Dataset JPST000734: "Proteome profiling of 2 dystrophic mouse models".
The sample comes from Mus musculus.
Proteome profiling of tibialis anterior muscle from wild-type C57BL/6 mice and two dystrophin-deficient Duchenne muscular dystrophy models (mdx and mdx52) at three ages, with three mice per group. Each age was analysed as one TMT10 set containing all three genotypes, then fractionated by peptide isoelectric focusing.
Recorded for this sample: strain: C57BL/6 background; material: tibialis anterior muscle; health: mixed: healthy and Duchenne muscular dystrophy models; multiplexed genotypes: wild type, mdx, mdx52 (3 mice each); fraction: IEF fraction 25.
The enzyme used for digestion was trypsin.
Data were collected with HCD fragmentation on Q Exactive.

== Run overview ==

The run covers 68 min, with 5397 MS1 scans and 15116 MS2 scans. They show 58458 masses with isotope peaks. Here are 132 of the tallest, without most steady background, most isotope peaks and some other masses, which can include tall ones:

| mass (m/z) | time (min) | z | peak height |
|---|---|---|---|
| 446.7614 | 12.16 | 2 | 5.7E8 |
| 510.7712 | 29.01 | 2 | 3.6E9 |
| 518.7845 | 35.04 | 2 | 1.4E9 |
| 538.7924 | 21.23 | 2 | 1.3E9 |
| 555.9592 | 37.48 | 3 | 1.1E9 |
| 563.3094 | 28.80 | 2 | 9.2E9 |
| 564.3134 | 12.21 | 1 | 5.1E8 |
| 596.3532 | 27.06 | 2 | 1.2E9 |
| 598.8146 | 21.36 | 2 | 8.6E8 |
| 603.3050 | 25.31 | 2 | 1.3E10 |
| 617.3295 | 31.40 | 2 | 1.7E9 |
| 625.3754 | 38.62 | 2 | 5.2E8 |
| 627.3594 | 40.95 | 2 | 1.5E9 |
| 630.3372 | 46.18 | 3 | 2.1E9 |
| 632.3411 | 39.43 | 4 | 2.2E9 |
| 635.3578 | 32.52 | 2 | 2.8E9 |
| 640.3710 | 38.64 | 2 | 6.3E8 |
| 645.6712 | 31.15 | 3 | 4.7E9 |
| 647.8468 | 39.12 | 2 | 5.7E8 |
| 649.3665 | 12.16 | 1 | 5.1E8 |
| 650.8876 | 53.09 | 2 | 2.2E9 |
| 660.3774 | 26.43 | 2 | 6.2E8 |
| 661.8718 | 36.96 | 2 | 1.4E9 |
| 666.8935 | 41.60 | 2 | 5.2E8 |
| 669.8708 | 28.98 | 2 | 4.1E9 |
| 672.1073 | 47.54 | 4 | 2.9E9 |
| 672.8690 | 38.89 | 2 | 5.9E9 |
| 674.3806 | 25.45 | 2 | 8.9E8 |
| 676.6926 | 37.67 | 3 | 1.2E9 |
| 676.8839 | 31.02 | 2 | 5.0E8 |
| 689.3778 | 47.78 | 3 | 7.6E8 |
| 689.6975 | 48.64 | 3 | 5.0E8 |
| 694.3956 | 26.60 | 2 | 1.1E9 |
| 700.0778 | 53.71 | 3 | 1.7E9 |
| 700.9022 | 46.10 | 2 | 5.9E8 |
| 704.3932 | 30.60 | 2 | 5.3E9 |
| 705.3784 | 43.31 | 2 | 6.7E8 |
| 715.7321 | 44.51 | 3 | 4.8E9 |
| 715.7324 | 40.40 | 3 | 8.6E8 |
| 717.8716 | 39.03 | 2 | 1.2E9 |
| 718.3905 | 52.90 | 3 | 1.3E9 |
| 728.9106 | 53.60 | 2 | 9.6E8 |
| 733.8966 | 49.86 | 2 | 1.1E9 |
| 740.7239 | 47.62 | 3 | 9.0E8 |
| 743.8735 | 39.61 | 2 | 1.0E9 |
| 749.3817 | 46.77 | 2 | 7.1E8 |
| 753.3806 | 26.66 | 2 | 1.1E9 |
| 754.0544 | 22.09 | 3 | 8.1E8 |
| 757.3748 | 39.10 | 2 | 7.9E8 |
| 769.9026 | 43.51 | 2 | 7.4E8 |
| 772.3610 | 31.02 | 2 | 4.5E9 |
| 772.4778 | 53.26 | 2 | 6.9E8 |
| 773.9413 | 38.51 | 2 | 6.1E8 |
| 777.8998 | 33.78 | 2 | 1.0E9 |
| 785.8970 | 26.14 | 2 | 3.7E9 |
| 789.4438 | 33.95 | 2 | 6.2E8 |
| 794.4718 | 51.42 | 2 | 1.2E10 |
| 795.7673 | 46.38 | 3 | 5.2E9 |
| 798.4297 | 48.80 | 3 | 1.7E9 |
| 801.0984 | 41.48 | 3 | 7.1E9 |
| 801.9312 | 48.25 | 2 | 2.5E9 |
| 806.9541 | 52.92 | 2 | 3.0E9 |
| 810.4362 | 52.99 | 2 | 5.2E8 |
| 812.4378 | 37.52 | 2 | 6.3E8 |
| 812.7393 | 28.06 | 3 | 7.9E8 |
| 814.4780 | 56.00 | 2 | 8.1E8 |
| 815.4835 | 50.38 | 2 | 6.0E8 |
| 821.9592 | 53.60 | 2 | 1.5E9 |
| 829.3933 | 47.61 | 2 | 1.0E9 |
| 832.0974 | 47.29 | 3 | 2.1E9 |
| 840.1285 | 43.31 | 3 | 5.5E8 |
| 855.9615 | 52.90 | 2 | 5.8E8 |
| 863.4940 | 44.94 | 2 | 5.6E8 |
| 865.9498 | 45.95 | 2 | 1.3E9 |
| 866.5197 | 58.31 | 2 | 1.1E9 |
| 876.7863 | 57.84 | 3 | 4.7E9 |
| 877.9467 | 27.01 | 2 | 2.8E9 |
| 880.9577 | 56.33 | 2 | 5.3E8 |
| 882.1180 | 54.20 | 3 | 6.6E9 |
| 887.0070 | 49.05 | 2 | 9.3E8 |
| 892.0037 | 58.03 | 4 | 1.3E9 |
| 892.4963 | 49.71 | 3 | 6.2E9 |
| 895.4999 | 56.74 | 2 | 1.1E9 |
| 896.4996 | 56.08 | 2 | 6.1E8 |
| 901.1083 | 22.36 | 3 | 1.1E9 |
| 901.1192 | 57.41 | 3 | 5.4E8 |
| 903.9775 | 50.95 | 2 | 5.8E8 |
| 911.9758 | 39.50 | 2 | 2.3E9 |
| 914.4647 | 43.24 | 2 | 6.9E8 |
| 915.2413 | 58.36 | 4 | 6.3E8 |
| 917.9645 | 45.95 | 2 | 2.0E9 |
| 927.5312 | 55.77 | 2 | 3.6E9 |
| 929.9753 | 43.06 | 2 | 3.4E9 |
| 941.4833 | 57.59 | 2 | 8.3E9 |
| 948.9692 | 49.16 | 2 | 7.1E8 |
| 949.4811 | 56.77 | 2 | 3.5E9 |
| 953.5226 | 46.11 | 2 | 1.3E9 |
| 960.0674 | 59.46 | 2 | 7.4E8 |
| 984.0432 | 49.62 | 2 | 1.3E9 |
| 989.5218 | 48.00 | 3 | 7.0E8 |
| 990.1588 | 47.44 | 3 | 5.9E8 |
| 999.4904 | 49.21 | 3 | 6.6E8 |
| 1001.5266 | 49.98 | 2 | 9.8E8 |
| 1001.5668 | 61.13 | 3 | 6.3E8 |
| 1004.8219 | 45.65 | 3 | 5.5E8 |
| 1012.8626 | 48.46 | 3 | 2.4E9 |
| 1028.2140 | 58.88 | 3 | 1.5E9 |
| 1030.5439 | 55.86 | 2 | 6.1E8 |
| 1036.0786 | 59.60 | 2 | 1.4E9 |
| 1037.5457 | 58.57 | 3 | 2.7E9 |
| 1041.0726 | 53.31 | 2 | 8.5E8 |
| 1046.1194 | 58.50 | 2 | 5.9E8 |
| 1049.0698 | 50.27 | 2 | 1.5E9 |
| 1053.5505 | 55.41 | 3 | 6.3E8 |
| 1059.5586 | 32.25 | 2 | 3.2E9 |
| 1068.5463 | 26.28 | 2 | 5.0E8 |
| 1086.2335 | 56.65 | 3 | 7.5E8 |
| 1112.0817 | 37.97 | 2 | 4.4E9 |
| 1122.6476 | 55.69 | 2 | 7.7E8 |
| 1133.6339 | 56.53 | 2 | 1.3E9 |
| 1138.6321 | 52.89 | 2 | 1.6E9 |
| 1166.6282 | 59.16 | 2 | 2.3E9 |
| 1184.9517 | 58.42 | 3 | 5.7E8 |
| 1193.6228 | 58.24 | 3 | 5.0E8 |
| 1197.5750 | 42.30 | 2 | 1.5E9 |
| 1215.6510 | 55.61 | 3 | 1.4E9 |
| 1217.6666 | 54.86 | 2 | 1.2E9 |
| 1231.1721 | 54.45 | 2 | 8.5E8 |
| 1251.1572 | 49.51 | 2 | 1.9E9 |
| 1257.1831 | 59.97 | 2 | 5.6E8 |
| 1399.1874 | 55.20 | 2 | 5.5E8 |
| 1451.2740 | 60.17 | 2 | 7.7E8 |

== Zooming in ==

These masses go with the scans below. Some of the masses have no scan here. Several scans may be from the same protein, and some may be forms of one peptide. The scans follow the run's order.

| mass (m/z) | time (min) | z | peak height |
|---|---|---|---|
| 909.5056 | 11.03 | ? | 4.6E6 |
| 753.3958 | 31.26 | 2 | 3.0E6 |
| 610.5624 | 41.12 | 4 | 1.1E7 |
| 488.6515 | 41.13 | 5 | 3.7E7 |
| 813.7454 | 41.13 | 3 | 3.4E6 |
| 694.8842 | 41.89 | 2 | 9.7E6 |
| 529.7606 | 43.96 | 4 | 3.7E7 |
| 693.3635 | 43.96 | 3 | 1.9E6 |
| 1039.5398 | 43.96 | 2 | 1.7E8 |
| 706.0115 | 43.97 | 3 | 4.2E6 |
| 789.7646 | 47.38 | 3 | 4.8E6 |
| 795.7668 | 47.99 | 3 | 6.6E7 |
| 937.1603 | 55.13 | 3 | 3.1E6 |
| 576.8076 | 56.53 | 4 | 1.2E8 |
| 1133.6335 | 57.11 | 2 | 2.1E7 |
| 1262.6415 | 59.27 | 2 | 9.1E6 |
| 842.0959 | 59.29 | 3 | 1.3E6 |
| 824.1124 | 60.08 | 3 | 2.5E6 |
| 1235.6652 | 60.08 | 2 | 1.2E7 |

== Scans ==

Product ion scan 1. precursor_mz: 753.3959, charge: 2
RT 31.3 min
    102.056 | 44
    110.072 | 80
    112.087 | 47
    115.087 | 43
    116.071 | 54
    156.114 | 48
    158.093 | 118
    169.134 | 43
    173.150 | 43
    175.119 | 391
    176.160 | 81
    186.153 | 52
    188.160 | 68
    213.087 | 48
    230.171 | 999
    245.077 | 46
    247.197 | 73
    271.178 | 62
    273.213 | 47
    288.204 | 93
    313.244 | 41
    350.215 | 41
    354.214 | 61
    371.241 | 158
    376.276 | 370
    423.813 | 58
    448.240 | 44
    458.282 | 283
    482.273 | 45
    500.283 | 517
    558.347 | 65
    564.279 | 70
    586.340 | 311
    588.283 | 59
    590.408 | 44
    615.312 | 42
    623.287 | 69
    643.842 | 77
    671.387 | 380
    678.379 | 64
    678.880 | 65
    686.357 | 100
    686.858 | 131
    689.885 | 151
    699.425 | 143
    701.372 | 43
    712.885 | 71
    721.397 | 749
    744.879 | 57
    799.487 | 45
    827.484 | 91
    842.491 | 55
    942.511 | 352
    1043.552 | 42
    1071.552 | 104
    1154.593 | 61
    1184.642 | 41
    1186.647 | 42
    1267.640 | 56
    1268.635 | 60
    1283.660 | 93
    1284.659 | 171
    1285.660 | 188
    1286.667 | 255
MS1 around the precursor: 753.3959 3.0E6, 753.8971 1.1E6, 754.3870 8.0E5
Peak labels: [(175.119, "y1"), (288.204, "y2"), (564.279, "y4"), (458.282, "b1"), (586.340, "b2"), (699.425, "b3"), (827.484, "b4"), (942.511, "b5"), (1071.552, "b6"), (158.093, "y1-NH3"), (271.178, "y2-NH3"), (371.241, "y3-CH4SO"), (500.283, "y4-CH4SO"), (615.312, "y5-CH4SO"), (1154.593, "b7-CH4SO"), (558.347, "a2"), (799.487, "a4"), (1043.552, "a6"), (721.397, "precursor-CH4SO(2+)"), (744.879, "precursor-NH3(2+)"), (102.056, "immonium E"), (112.087, "immonium R-NH3"), (230.171, "whole tag")]
Best match: (tmt)-K(succ)QLQDEM(ox)LR (0.90)

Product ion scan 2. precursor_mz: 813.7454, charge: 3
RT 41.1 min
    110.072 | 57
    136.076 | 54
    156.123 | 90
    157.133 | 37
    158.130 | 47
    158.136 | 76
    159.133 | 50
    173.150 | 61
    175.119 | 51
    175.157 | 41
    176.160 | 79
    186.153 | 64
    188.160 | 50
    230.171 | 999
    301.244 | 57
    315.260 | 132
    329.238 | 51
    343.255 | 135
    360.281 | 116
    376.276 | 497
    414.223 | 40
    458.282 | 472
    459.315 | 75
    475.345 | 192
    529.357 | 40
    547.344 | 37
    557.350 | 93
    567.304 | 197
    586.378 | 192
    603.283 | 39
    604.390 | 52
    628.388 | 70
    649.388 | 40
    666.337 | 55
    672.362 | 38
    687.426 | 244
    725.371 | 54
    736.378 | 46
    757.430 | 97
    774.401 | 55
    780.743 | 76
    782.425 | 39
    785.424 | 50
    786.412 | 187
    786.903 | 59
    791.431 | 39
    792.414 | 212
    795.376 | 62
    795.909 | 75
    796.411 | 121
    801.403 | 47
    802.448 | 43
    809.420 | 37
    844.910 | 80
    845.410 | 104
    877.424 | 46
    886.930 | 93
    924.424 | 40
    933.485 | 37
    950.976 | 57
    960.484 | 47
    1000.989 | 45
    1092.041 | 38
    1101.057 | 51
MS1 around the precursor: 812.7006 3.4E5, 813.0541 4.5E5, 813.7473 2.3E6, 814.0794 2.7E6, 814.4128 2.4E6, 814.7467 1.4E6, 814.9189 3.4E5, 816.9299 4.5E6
Peak labels: [(376.276, "y1"), (475.345, "y2"), (604.390, "y3"), (343.255, "b1"), (458.282, "b2"), (557.350, "b3"), (628.388, "b4"), (757.430, "b5"), (844.910, "b10(2+)"), (586.378, "y3-H2O"), (687.426, "y4-CH4SO"), (315.260, "a1"), (529.357, "a3"), (792.414, "precursor-CH4SO(3+)"), (136.076, "immonium Y"), (230.171, "whole tag"), (845.410, "b10(2+) M+1")]
Best match: (tmt)-IDVAEEEK(tmt)YDM(ox)EVK(tmt), carrying a calcium ion in place of two protons (+37.947 Da) at an undetermined site (0.90)

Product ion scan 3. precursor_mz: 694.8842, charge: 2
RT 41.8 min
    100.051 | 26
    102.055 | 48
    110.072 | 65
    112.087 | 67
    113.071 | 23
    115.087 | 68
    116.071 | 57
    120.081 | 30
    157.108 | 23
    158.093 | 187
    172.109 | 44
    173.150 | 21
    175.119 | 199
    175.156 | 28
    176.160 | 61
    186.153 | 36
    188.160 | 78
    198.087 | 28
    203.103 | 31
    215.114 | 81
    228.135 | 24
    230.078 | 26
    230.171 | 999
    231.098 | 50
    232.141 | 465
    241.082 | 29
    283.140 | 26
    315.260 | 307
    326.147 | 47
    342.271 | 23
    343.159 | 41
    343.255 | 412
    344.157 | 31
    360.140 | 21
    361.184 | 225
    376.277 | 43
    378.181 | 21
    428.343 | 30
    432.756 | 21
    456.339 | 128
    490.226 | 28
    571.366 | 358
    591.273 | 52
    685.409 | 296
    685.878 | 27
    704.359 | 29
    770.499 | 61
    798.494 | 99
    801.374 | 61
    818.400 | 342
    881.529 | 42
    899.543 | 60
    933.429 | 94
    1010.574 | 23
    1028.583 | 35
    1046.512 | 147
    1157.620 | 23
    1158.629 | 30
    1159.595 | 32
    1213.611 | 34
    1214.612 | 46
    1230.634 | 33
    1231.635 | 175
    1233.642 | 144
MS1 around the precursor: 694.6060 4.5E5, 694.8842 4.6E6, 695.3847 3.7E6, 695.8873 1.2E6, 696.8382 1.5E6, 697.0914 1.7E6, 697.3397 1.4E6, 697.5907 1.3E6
Peak labels: [(175.119, "y1"), (232.141, "y2"), (361.184, "y3"), (490.226, "y4"), (591.273, "y5"), (704.359, "y6"), (818.400, "y7"), (933.429, "y8"), (1046.512, "y9"), (343.255, "b1"), (456.339, "b2"), (571.366, "b3"), (685.409, "b4"), (798.494, "b5"), (899.543, "b6"), (1028.583, "b7"), (1157.620, "b8"), (157.108, "y1-H2O"), (158.093, "y1-NH3"), (215.114, "y2-NH3"), (344.157, "y3-NH3"), (801.374, "y7-NH3"), (881.529, "b6-H2O"), (1010.574, "b7-H2O"), (315.260, "a1"), (428.343, "a2"), (770.499, "a5"), (685.878, "precursor-H2O(2+)"), (203.103, "int. TE-CO"), (228.135, "int. NI"), (230.078, "int. DN"), (231.098, "int. TE"), (343.159, "int. IDN"), (360.140, "int. TEE"), (102.055, "immonium E"), (112.087, "immonium R-NH3"), (230.171, "whole tag"), (1158.629, "b8 M+1")]
Best match: (tmt)-IIDNITEEGR (0.99)

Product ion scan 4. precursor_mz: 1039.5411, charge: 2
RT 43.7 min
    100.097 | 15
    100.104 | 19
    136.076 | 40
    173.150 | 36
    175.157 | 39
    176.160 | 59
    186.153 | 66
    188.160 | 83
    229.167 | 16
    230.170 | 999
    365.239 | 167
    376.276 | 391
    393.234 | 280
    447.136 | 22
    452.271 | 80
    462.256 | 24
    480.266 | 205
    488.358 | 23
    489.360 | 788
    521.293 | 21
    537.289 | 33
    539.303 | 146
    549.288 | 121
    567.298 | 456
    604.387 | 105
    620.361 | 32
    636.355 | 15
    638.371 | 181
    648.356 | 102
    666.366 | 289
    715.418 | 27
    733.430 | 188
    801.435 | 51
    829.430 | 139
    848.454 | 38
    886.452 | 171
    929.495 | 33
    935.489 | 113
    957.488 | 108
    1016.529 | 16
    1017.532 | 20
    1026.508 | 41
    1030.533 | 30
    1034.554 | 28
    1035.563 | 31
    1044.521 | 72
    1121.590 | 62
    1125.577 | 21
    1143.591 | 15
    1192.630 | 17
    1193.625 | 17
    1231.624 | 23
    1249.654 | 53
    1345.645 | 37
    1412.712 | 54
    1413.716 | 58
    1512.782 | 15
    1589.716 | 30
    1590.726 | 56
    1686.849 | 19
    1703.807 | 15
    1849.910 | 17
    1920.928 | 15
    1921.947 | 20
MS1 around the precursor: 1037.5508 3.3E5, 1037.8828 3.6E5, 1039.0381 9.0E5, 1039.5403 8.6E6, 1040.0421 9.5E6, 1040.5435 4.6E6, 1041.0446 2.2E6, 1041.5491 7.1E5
Peak labels: [(376.276, "y1"), (489.360, "y2"), (604.387, "y3"), (733.430, "y4"), (848.454, "y5"), (935.489, "y6"), (1034.554, "y7"), (1121.590, "y8"), (1192.630, "y9"), (1249.654, "y10"), (1412.712, "y11"), (393.234, "b1"), (480.266, "b2"), (567.298, "b3"), (666.366, "b4"), (829.430, "b5"), (886.452, "b6"), (957.488, "b7"), (1044.521, "b8"), (1143.591, "b9"), (1345.645, "b11"), (1589.716, "b13"), (715.418, "y4-H2O"), (1017.532, "y7-NH3"), (462.256, "b2-H2O"), (549.288, "b3-H2O"), (648.356, "b4-H2O"), (1026.508, "b8-H2O"), (1125.577, "b9-H2O"), (365.239, "a1"), (452.271, "a2"), (539.303, "a3"), (638.371, "a4"), (801.435, "a5"), (929.495, "a7"), (1016.529, "a8"), (1030.533, "precursor-H2O(2+)"), (447.136, "int. SDED"), (136.076, "immonium Y"), (230.170, "whole tag"), (1035.563, "y7 M+1"), (1193.625, "y9 M+1"), (1413.716, "y11 M+1"), (1590.726, "b13 M+1")]
Best match: (tmt)-YSSVYGASVSDEDLK(tmt) (0.99)

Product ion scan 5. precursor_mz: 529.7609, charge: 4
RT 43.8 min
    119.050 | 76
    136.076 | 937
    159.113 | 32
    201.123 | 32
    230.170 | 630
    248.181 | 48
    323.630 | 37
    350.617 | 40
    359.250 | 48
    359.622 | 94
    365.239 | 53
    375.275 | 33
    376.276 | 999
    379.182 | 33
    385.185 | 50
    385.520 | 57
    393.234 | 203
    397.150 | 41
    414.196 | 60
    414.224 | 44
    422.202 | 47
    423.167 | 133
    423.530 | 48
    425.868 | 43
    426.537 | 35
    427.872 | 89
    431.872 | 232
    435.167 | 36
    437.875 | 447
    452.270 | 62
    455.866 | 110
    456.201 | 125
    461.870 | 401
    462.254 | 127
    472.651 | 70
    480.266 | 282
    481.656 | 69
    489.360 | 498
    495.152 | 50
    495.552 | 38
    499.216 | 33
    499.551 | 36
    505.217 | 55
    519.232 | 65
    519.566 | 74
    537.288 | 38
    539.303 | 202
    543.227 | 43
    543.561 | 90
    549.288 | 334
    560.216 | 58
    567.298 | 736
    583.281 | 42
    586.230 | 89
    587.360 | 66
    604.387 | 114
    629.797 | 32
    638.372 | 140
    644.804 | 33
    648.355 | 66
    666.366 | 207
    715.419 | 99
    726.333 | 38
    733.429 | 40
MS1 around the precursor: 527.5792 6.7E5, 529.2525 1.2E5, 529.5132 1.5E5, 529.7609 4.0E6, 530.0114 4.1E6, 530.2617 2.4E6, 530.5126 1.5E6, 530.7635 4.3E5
Compared with scan 4, this peptide measures about 37.95 Da heavier. Shared peaks include that scan's b1, b2, b3, b4, y1, y2, y3 and y4.
Peak labels: [(376.276, "y1"), (489.360, "y2"), (604.387, "y3"), (733.429, "y4"), (393.234, "b1"), (480.266, "b2"), (567.298, "b3"), (666.366, "b4"), (359.250, "y1-NH3"), (587.360, "y3-NH3"), (715.419, "y4-H2O"), (462.254, "b2-H2O"), (549.288, "b3-H2O"), (648.355, "b4-H2O"), (365.239, "a1"), (452.270, "a2"), (539.303, "a3"), (638.372, "a4"), (136.076, "immonium Y"), (230.170, "whole tag")]
Best match: (tmt)-YSSVYGASVSDEDLK(tmt), carrying a calcium ion in place of two protons (+37.947 Da) at an undetermined site (0.90)

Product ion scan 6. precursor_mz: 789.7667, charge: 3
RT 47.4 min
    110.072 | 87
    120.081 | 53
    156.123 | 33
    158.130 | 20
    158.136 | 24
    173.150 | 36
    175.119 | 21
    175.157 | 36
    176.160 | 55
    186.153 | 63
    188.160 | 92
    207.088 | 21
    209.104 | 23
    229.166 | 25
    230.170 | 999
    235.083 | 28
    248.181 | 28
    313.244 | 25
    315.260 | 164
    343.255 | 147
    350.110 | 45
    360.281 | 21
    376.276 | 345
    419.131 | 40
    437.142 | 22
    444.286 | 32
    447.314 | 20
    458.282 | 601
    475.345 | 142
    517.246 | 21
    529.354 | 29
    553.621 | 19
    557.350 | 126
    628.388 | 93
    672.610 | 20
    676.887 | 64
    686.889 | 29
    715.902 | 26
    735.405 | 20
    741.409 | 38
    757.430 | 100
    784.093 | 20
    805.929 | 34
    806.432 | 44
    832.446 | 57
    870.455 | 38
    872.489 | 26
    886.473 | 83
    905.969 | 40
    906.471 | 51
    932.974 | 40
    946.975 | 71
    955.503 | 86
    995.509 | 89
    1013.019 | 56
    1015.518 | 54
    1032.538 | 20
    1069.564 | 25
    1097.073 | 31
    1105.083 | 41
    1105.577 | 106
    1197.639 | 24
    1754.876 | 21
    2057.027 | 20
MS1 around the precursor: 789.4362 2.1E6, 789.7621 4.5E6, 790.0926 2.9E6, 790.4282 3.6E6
Against scan 2, this peptide measures about 71.94 Da lighter. Recurring here: that scan's b1, b2, b3, b4, b5, y1 and y2.
Peak labels: [(376.276, "y1"), (475.345, "y2"), (832.446, "y5"), (995.509, "y6"), (676.887, "y7(2+)"), (741.409, "y8(2+)"), (805.929, "y9(2+)"), (870.455, "y10(2+)"), (905.969, "y11(2+)"), (955.503, "y12(2+)"), (1013.019, "y13(2+)"), (343.255, "b1"), (458.282, "b2"), (557.350, "b3"), (628.388, "b4"), (757.430, "b5"), (886.473, "b6"), (1015.518, "b7"), (686.889, "b8(2+)"), (946.975, "b12(2+)"), (315.260, "a1"), (529.354, "a3"), (784.093, "precursor-NH3(3+)"), (230.170, "whole tag"), (806.432, "y9(2+) M+1"), (906.471, "y11(2+) M+1")]
Best match: (tmt)-IDVAEEEK(tmt)YD(-h2o)MEVK(tmt) (0.75) / (tmt)-IDVAEEEK(tmt)YDME(-h2o)VK(tmt) (0.10)
The doubt is over which residue is modified.

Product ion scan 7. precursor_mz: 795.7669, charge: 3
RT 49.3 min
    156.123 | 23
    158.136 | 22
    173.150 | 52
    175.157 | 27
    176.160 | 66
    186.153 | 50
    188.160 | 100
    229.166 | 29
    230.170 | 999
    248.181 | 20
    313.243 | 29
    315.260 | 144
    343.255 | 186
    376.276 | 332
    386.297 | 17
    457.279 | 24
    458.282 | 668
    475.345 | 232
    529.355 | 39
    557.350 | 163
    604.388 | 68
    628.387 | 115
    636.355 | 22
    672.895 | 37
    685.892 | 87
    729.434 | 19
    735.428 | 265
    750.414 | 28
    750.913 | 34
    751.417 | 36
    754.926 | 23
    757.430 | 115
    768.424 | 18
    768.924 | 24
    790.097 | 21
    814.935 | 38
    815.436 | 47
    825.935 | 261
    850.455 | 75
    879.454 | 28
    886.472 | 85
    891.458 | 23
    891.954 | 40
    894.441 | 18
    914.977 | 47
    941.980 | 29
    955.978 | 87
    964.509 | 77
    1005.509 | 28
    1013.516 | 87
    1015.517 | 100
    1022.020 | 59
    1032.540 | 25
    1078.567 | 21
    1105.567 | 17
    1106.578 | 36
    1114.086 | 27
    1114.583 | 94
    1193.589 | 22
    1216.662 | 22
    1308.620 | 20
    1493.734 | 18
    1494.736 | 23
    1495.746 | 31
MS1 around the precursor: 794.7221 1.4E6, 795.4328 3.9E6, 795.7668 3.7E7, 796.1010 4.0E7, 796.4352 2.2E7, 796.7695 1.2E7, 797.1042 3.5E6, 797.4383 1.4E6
Relative to scan 2, this peptide measures about 53.94 Da lighter. The peaks in common include that scan's b1, b2, b3, b4, b5, y1, y2 and y3.
Peak labels: [(376.276, "y1"), (475.345, "y2"), (604.388, "y3"), (735.428, "y4"), (850.455, "y5"), (1013.516, "y6"), (685.892, "y7(2+)"), (750.414, "y8(2+)"), (814.935, "y9(2+)"), (879.454, "y10(2+)"), (914.977, "y11(2+)"), (964.509, "y12(2+)"), (1022.020, "y13(2+)"), (343.255, "b1"), (458.282, "b2"), (557.350, "b3"), (628.387, "b4"), (757.430, "b5"), (886.472, "b6"), (1015.517, "b7"), (768.424, "b9(2+)"), (825.935, "b10(2+)"), (891.458, "b11(2+)"), (955.978, "b12(2+)"), (1005.509, "b13(2+)"), (315.260, "a1"), (529.355, "a3"), (729.434, "a5"), (790.097, "precursor-NH3(3+)"), (636.355, "int. K(tmt)YD"), (230.170, "whole tag"), (750.913, "y8(2+) M+1"), (751.417, "y8(2+) M+2"), (768.924, "b9(2+) M+1"), (815.436, "y9(2+) M+1"), (891.954, "b11(2+) M+1")]
Best match: (tmt)-IDVAEEEK(tmt)YDMEVK(tmt) (0.99)

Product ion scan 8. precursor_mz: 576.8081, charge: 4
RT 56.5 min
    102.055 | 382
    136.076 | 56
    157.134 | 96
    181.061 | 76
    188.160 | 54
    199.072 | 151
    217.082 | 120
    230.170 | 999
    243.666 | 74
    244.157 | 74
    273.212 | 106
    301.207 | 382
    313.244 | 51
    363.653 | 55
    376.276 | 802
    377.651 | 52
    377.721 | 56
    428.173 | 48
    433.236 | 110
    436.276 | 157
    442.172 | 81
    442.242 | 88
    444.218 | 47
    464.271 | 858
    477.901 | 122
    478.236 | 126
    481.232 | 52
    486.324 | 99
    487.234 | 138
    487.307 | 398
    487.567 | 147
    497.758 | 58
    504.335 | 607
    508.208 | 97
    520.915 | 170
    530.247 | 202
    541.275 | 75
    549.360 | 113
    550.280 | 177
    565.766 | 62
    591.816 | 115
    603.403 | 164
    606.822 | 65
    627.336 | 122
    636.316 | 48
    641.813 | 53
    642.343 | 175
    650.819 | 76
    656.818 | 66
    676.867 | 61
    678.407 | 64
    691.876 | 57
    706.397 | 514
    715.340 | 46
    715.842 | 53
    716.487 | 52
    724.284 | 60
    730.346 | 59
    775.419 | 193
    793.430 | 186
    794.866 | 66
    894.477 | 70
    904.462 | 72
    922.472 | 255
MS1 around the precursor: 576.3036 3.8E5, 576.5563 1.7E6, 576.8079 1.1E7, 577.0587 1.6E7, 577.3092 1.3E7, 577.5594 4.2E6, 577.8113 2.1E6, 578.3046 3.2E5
Peak labels: [(376.276, "y1"), (504.335, "y2"), (603.403, "y3"), (716.487, "y4"), (442.242, "y5(2+)"), (550.280, "y7(2+)"), (606.822, "y8(2+)"), (642.343, "y9(2+)"), (691.876, "y10(2+)"), (301.207, "b1"), (464.271, "b2"), (706.397, "b4"), (793.430, "b5"), (922.472, "b6"), (486.324, "y2-H2O"), (487.307, "y2-NH3"), (244.157, "y2-NH3(2+)"), (433.236, "y5-H2O(2+)"), (497.758, "y6-H2O(2+)"), (541.275, "y7-H2O(2+)"), (775.419, "b5-H2O"), (904.462, "b6-H2O"), (273.212, "a1"), (436.276, "a2"), (549.360, "a3"), (678.407, "a4"), (894.477, "a6"), (199.072, "int. ES-H2O"), (217.082, "int. ES"), (508.208, "int. E(ca)LVQ"), (102.055, "immonium E"), (136.076, "immonium Y"), (230.170, "whole tag")]
Best match: (tmt)-AYLESEVAISEELVQK(tmt) + a calcium ion in place of two protons (+37.947 Da) (site open) (0.90)

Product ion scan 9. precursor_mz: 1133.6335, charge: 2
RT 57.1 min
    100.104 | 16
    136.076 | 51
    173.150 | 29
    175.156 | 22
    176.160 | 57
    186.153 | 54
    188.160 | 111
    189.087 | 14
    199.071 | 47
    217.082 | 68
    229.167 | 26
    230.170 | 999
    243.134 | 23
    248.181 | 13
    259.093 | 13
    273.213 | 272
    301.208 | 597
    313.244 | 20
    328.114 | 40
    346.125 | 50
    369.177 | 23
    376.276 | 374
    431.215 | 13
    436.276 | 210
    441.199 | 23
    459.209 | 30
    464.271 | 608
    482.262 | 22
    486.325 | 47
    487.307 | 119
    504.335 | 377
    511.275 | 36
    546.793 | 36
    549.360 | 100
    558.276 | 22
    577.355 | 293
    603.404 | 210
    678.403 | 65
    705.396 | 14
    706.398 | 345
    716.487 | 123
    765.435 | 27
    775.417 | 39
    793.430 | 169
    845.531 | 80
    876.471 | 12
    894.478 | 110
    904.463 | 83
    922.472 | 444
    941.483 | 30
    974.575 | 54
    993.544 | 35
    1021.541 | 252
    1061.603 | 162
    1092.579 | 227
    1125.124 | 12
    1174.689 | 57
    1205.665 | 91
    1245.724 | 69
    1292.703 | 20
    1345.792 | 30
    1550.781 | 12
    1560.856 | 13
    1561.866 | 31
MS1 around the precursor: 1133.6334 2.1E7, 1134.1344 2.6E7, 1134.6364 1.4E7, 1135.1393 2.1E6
Against scan 8, the neutral mass is about 37.95 Da lighter. Recurring here: that scan's b2, b4, b5, b6, y1, y2, y3 and y4.
Peak labels: [(376.276, "y1"), (504.335, "y2"), (603.404, "y3"), (716.487, "y4"), (845.531, "y5"), (974.575, "y6"), (1061.603, "y7"), (1174.689, "y8"), (1245.724, "y9"), (1560.856, "y12"), (301.208, "b1"), (464.271, "b2"), (577.355, "b3"), (706.398, "b4"), (793.430, "b5"), (922.472, "b6"), (1021.541, "b7"), (1092.579, "b8"), (1205.665, "b9"), (1292.703, "b10"), (1550.781, "b12"), (486.325, "y2-H2O"), (487.307, "y2-NH3"), (775.417, "b5-H2O"), (904.463, "b6-H2O"), (273.213, "a1"), (436.276, "a2"), (549.360, "a3"), (678.403, "a4"), (765.435, "a5"), (894.478, "a6"), (993.544, "a7"), (1125.124, "precursor-NH3(2+)"), (189.087, "int. ES-CO"), (199.071, "int. ES-H2O"), (217.082, "int. ES"), (243.134, "int. LE"), (259.093, "int. EE"), (328.114, "int. ESE-H2O"), (346.125, "int. ESE"), (459.209, "int. LESE"), (136.076, "immonium Y"), (230.170, "whole tag")]
Best match: (tmt)-AYLESEVAISEELVQK(tmt) (0.99)

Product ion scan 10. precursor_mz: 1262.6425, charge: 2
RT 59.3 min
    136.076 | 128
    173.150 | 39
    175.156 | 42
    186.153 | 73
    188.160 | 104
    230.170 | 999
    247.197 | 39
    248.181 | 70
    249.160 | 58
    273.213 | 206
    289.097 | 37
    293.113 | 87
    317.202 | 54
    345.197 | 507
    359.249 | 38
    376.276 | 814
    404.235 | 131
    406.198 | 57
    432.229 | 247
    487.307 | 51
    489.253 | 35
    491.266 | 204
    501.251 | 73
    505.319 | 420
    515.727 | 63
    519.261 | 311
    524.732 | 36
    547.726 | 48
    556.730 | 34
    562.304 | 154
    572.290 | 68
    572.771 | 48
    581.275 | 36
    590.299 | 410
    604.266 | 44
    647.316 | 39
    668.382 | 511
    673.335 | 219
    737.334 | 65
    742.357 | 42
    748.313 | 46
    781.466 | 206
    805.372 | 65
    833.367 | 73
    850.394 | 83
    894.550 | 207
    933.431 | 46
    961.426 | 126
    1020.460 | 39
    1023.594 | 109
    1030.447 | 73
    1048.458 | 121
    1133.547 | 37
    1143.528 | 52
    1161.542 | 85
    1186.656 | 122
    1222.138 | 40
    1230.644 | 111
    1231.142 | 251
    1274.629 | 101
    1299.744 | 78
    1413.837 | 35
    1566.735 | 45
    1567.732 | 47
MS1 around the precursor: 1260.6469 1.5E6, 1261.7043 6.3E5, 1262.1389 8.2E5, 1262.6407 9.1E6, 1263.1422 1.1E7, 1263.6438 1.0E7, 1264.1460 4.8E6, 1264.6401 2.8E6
Peak labels: [(376.276, "y1"), (505.319, "y2"), (668.382, "y3"), (781.466, "y4"), (894.550, "y5"), (1023.594, "y6"), (1186.656, "y7"), (1299.744, "y8"), (345.197, "b1"), (432.229, "b2"), (519.261, "b3"), (590.299, "b4"), (737.334, "b5"), (359.249, "y1-NH3"), (487.307, "y2-H2O"), (501.251, "b3-H2O"), (572.290, "b4-H2O"), (673.335, "b5-CH4SO"), (833.367, "b6-CH4SO"), (961.426, "b7-CH4SO"), (1048.458, "b8-CH4SO"), (1161.542, "b9-CH4SO"), (1274.629, "b10-CH4SO"), (1566.735, "b12-CH4SO"), (317.202, "a1"), (404.235, "a2"), (491.266, "a3"), (562.304, "a4"), (1230.644, "precursor-CH4SO(2+)"), (289.097, "int. C(cam)Q"), (293.113, "int. YE"), (406.198, "int. LYE"), (136.076, "immonium Y"), (230.170, "whole tag"), (1231.142, "precursor-CH4SO(2+) M+1"), (1567.732, "b12-CH4SO M+1")]
Best match: (tmt)-DSSAM(ox)C(cam)QSLLYELLYEK(tmt) (0.99)

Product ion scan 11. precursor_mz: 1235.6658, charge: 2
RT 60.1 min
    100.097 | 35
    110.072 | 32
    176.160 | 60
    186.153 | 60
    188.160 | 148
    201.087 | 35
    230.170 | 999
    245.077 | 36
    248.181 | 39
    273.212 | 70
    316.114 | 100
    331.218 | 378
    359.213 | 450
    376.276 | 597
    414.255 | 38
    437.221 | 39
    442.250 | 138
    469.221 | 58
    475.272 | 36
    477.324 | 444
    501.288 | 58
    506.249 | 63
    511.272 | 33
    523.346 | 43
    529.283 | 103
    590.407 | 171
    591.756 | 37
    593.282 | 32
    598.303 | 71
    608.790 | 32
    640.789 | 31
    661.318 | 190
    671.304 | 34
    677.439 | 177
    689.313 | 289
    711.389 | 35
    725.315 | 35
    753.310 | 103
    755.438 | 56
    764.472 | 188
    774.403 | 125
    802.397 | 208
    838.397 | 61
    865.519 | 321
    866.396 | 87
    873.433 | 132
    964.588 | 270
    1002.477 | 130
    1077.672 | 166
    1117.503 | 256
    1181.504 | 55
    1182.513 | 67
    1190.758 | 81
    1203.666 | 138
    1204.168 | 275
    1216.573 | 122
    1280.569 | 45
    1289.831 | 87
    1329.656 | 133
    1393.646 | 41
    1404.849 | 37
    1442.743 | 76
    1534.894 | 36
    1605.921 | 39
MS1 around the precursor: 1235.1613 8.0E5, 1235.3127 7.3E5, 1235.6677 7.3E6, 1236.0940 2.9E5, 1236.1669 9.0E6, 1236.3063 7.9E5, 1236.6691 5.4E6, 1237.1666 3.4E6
Peak labels: [(376.276, "y1"), (477.324, "y2"), (590.407, "y3"), (677.439, "y4"), (764.472, "y5"), (865.519, "y6"), (964.588, "y7"), (1077.672, "y8"), (1190.758, "y9"), (1289.831, "y10"), (1404.849, "y11"), (359.213, "b1"), (506.249, "b2"), (593.282, "b3"), (753.310, "b4"), (866.396, "b5"), (1181.504, "b8"), (1280.569, "b9"), (1393.646, "b10"), (442.250, "b2-CH4SO"), (529.283, "b3-CH4SO"), (689.313, "b4-CH4SO"), (802.397, "b5-CH4SO"), (873.433, "b6-CH4SO"), (1002.477, "b7-CH4SO"), (1117.503, "b8-CH4SO"), (1216.573, "b9-CH4SO"), (1329.656, "b10-CH4SO"), (1442.743, "b11-CH4SO"), (331.218, "a1"), (725.315, "a4"), (838.397, "a5"), (1203.666, "precursor-CH4SO(2+)"), (201.087, "int. AE"), (245.077, "int. ED"), (316.114, "int. AED"), (230.170, "whole tag"), (1182.513, "b8 M+1"), (1204.168, "precursor-CH4SO(2+) M+1")]
Best match: (tmt)-EM(ox)SC(cam)IAEDVIIVTSSLTK(tmt) (0.99)

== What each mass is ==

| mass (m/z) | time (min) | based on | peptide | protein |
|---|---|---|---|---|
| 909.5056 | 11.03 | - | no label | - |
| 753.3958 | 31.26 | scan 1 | (tmt)-K(succ)QLQDEM(ox)LR | Lmna |
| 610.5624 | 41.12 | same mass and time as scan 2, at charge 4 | (tmt)-IDVAEEEK(tmt)YDM(ox)EVK(tmt) and a calcium ion in place of two protons (+37.947 Da), position not fixed by the fragments | Tnni2 |
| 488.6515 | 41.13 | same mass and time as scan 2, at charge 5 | (tmt)-IDVAEEEK(tmt)YDM(ox)EVK(tmt) + a calcium ion in place of two protons (+37.947 Da) (site open) | Tnni2 |
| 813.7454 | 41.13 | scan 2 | (tmt)-IDVAEEEK(tmt)YDM(ox)EVK(tmt) + a calcium ion in place of two protons (+37.947 Da) (site open) | Tnni2 |
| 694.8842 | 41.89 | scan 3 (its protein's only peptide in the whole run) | (tmt)-IIDNITEEGR | Rnf213 (rests on one peptide) |
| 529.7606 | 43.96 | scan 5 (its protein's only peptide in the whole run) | (tmt)-YSSVYGASVSDEDLK(tmt) and a calcium ion in place of two protons (+37.947 Da), position not fixed by the fragments | Chchd3 (rests on one peptide) |
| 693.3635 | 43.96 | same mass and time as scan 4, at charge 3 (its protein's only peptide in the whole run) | (tmt)-YSSVYGASVSDEDLK(tmt) | Chchd3 (rests on one peptide) |
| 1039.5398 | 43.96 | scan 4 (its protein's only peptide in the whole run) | (tmt)-YSSVYGASVSDEDLK(tmt) | Chchd3 (rests on one peptide) |
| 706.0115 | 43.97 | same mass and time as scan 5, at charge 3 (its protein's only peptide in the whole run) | (tmt)-YSSVYGASVSDEDLK(tmt) and a calcium ion in place of two protons (+37.947 Da), position not fixed by the fragments | Chchd3 (rests on one peptide) |
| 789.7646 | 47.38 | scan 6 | (tmt)-IDVAEEEK(tmt)YD(-h2o)MEVK(tmt) (site uncertain) | Tnni2 |
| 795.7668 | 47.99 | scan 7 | (tmt)-IDVAEEEK(tmt)YDMEVK(tmt) | Tnni2 |
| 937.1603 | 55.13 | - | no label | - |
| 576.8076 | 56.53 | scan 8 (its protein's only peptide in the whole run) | (tmt)-AYLESEVAISEELVQK(tmt), carrying a calcium ion in place of two protons (+37.947 Da) at an undetermined site | Rtn4 (rests on one peptide) |
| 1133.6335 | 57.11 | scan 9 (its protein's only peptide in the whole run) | (tmt)-AYLESEVAISEELVQK(tmt) | Rtn4 (rests on one peptide) |
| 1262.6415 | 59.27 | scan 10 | (tmt)-DSSAM(ox)C(cam)QSLLYELLYEK(tmt) | Otud4 |
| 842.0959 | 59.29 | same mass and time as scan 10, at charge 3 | (tmt)-DSSAM(ox)C(cam)QSLLYELLYEK(tmt) | Otud4 |
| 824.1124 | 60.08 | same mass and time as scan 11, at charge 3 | (tmt)-EM(ox)SC(cam)IAEDVIIVTSSLTK(tmt) | Copg1 |
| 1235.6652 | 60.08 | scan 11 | (tmt)-EM(ox)SC(cam)IAEDVIIVTSSLTK(tmt) | Copg1 |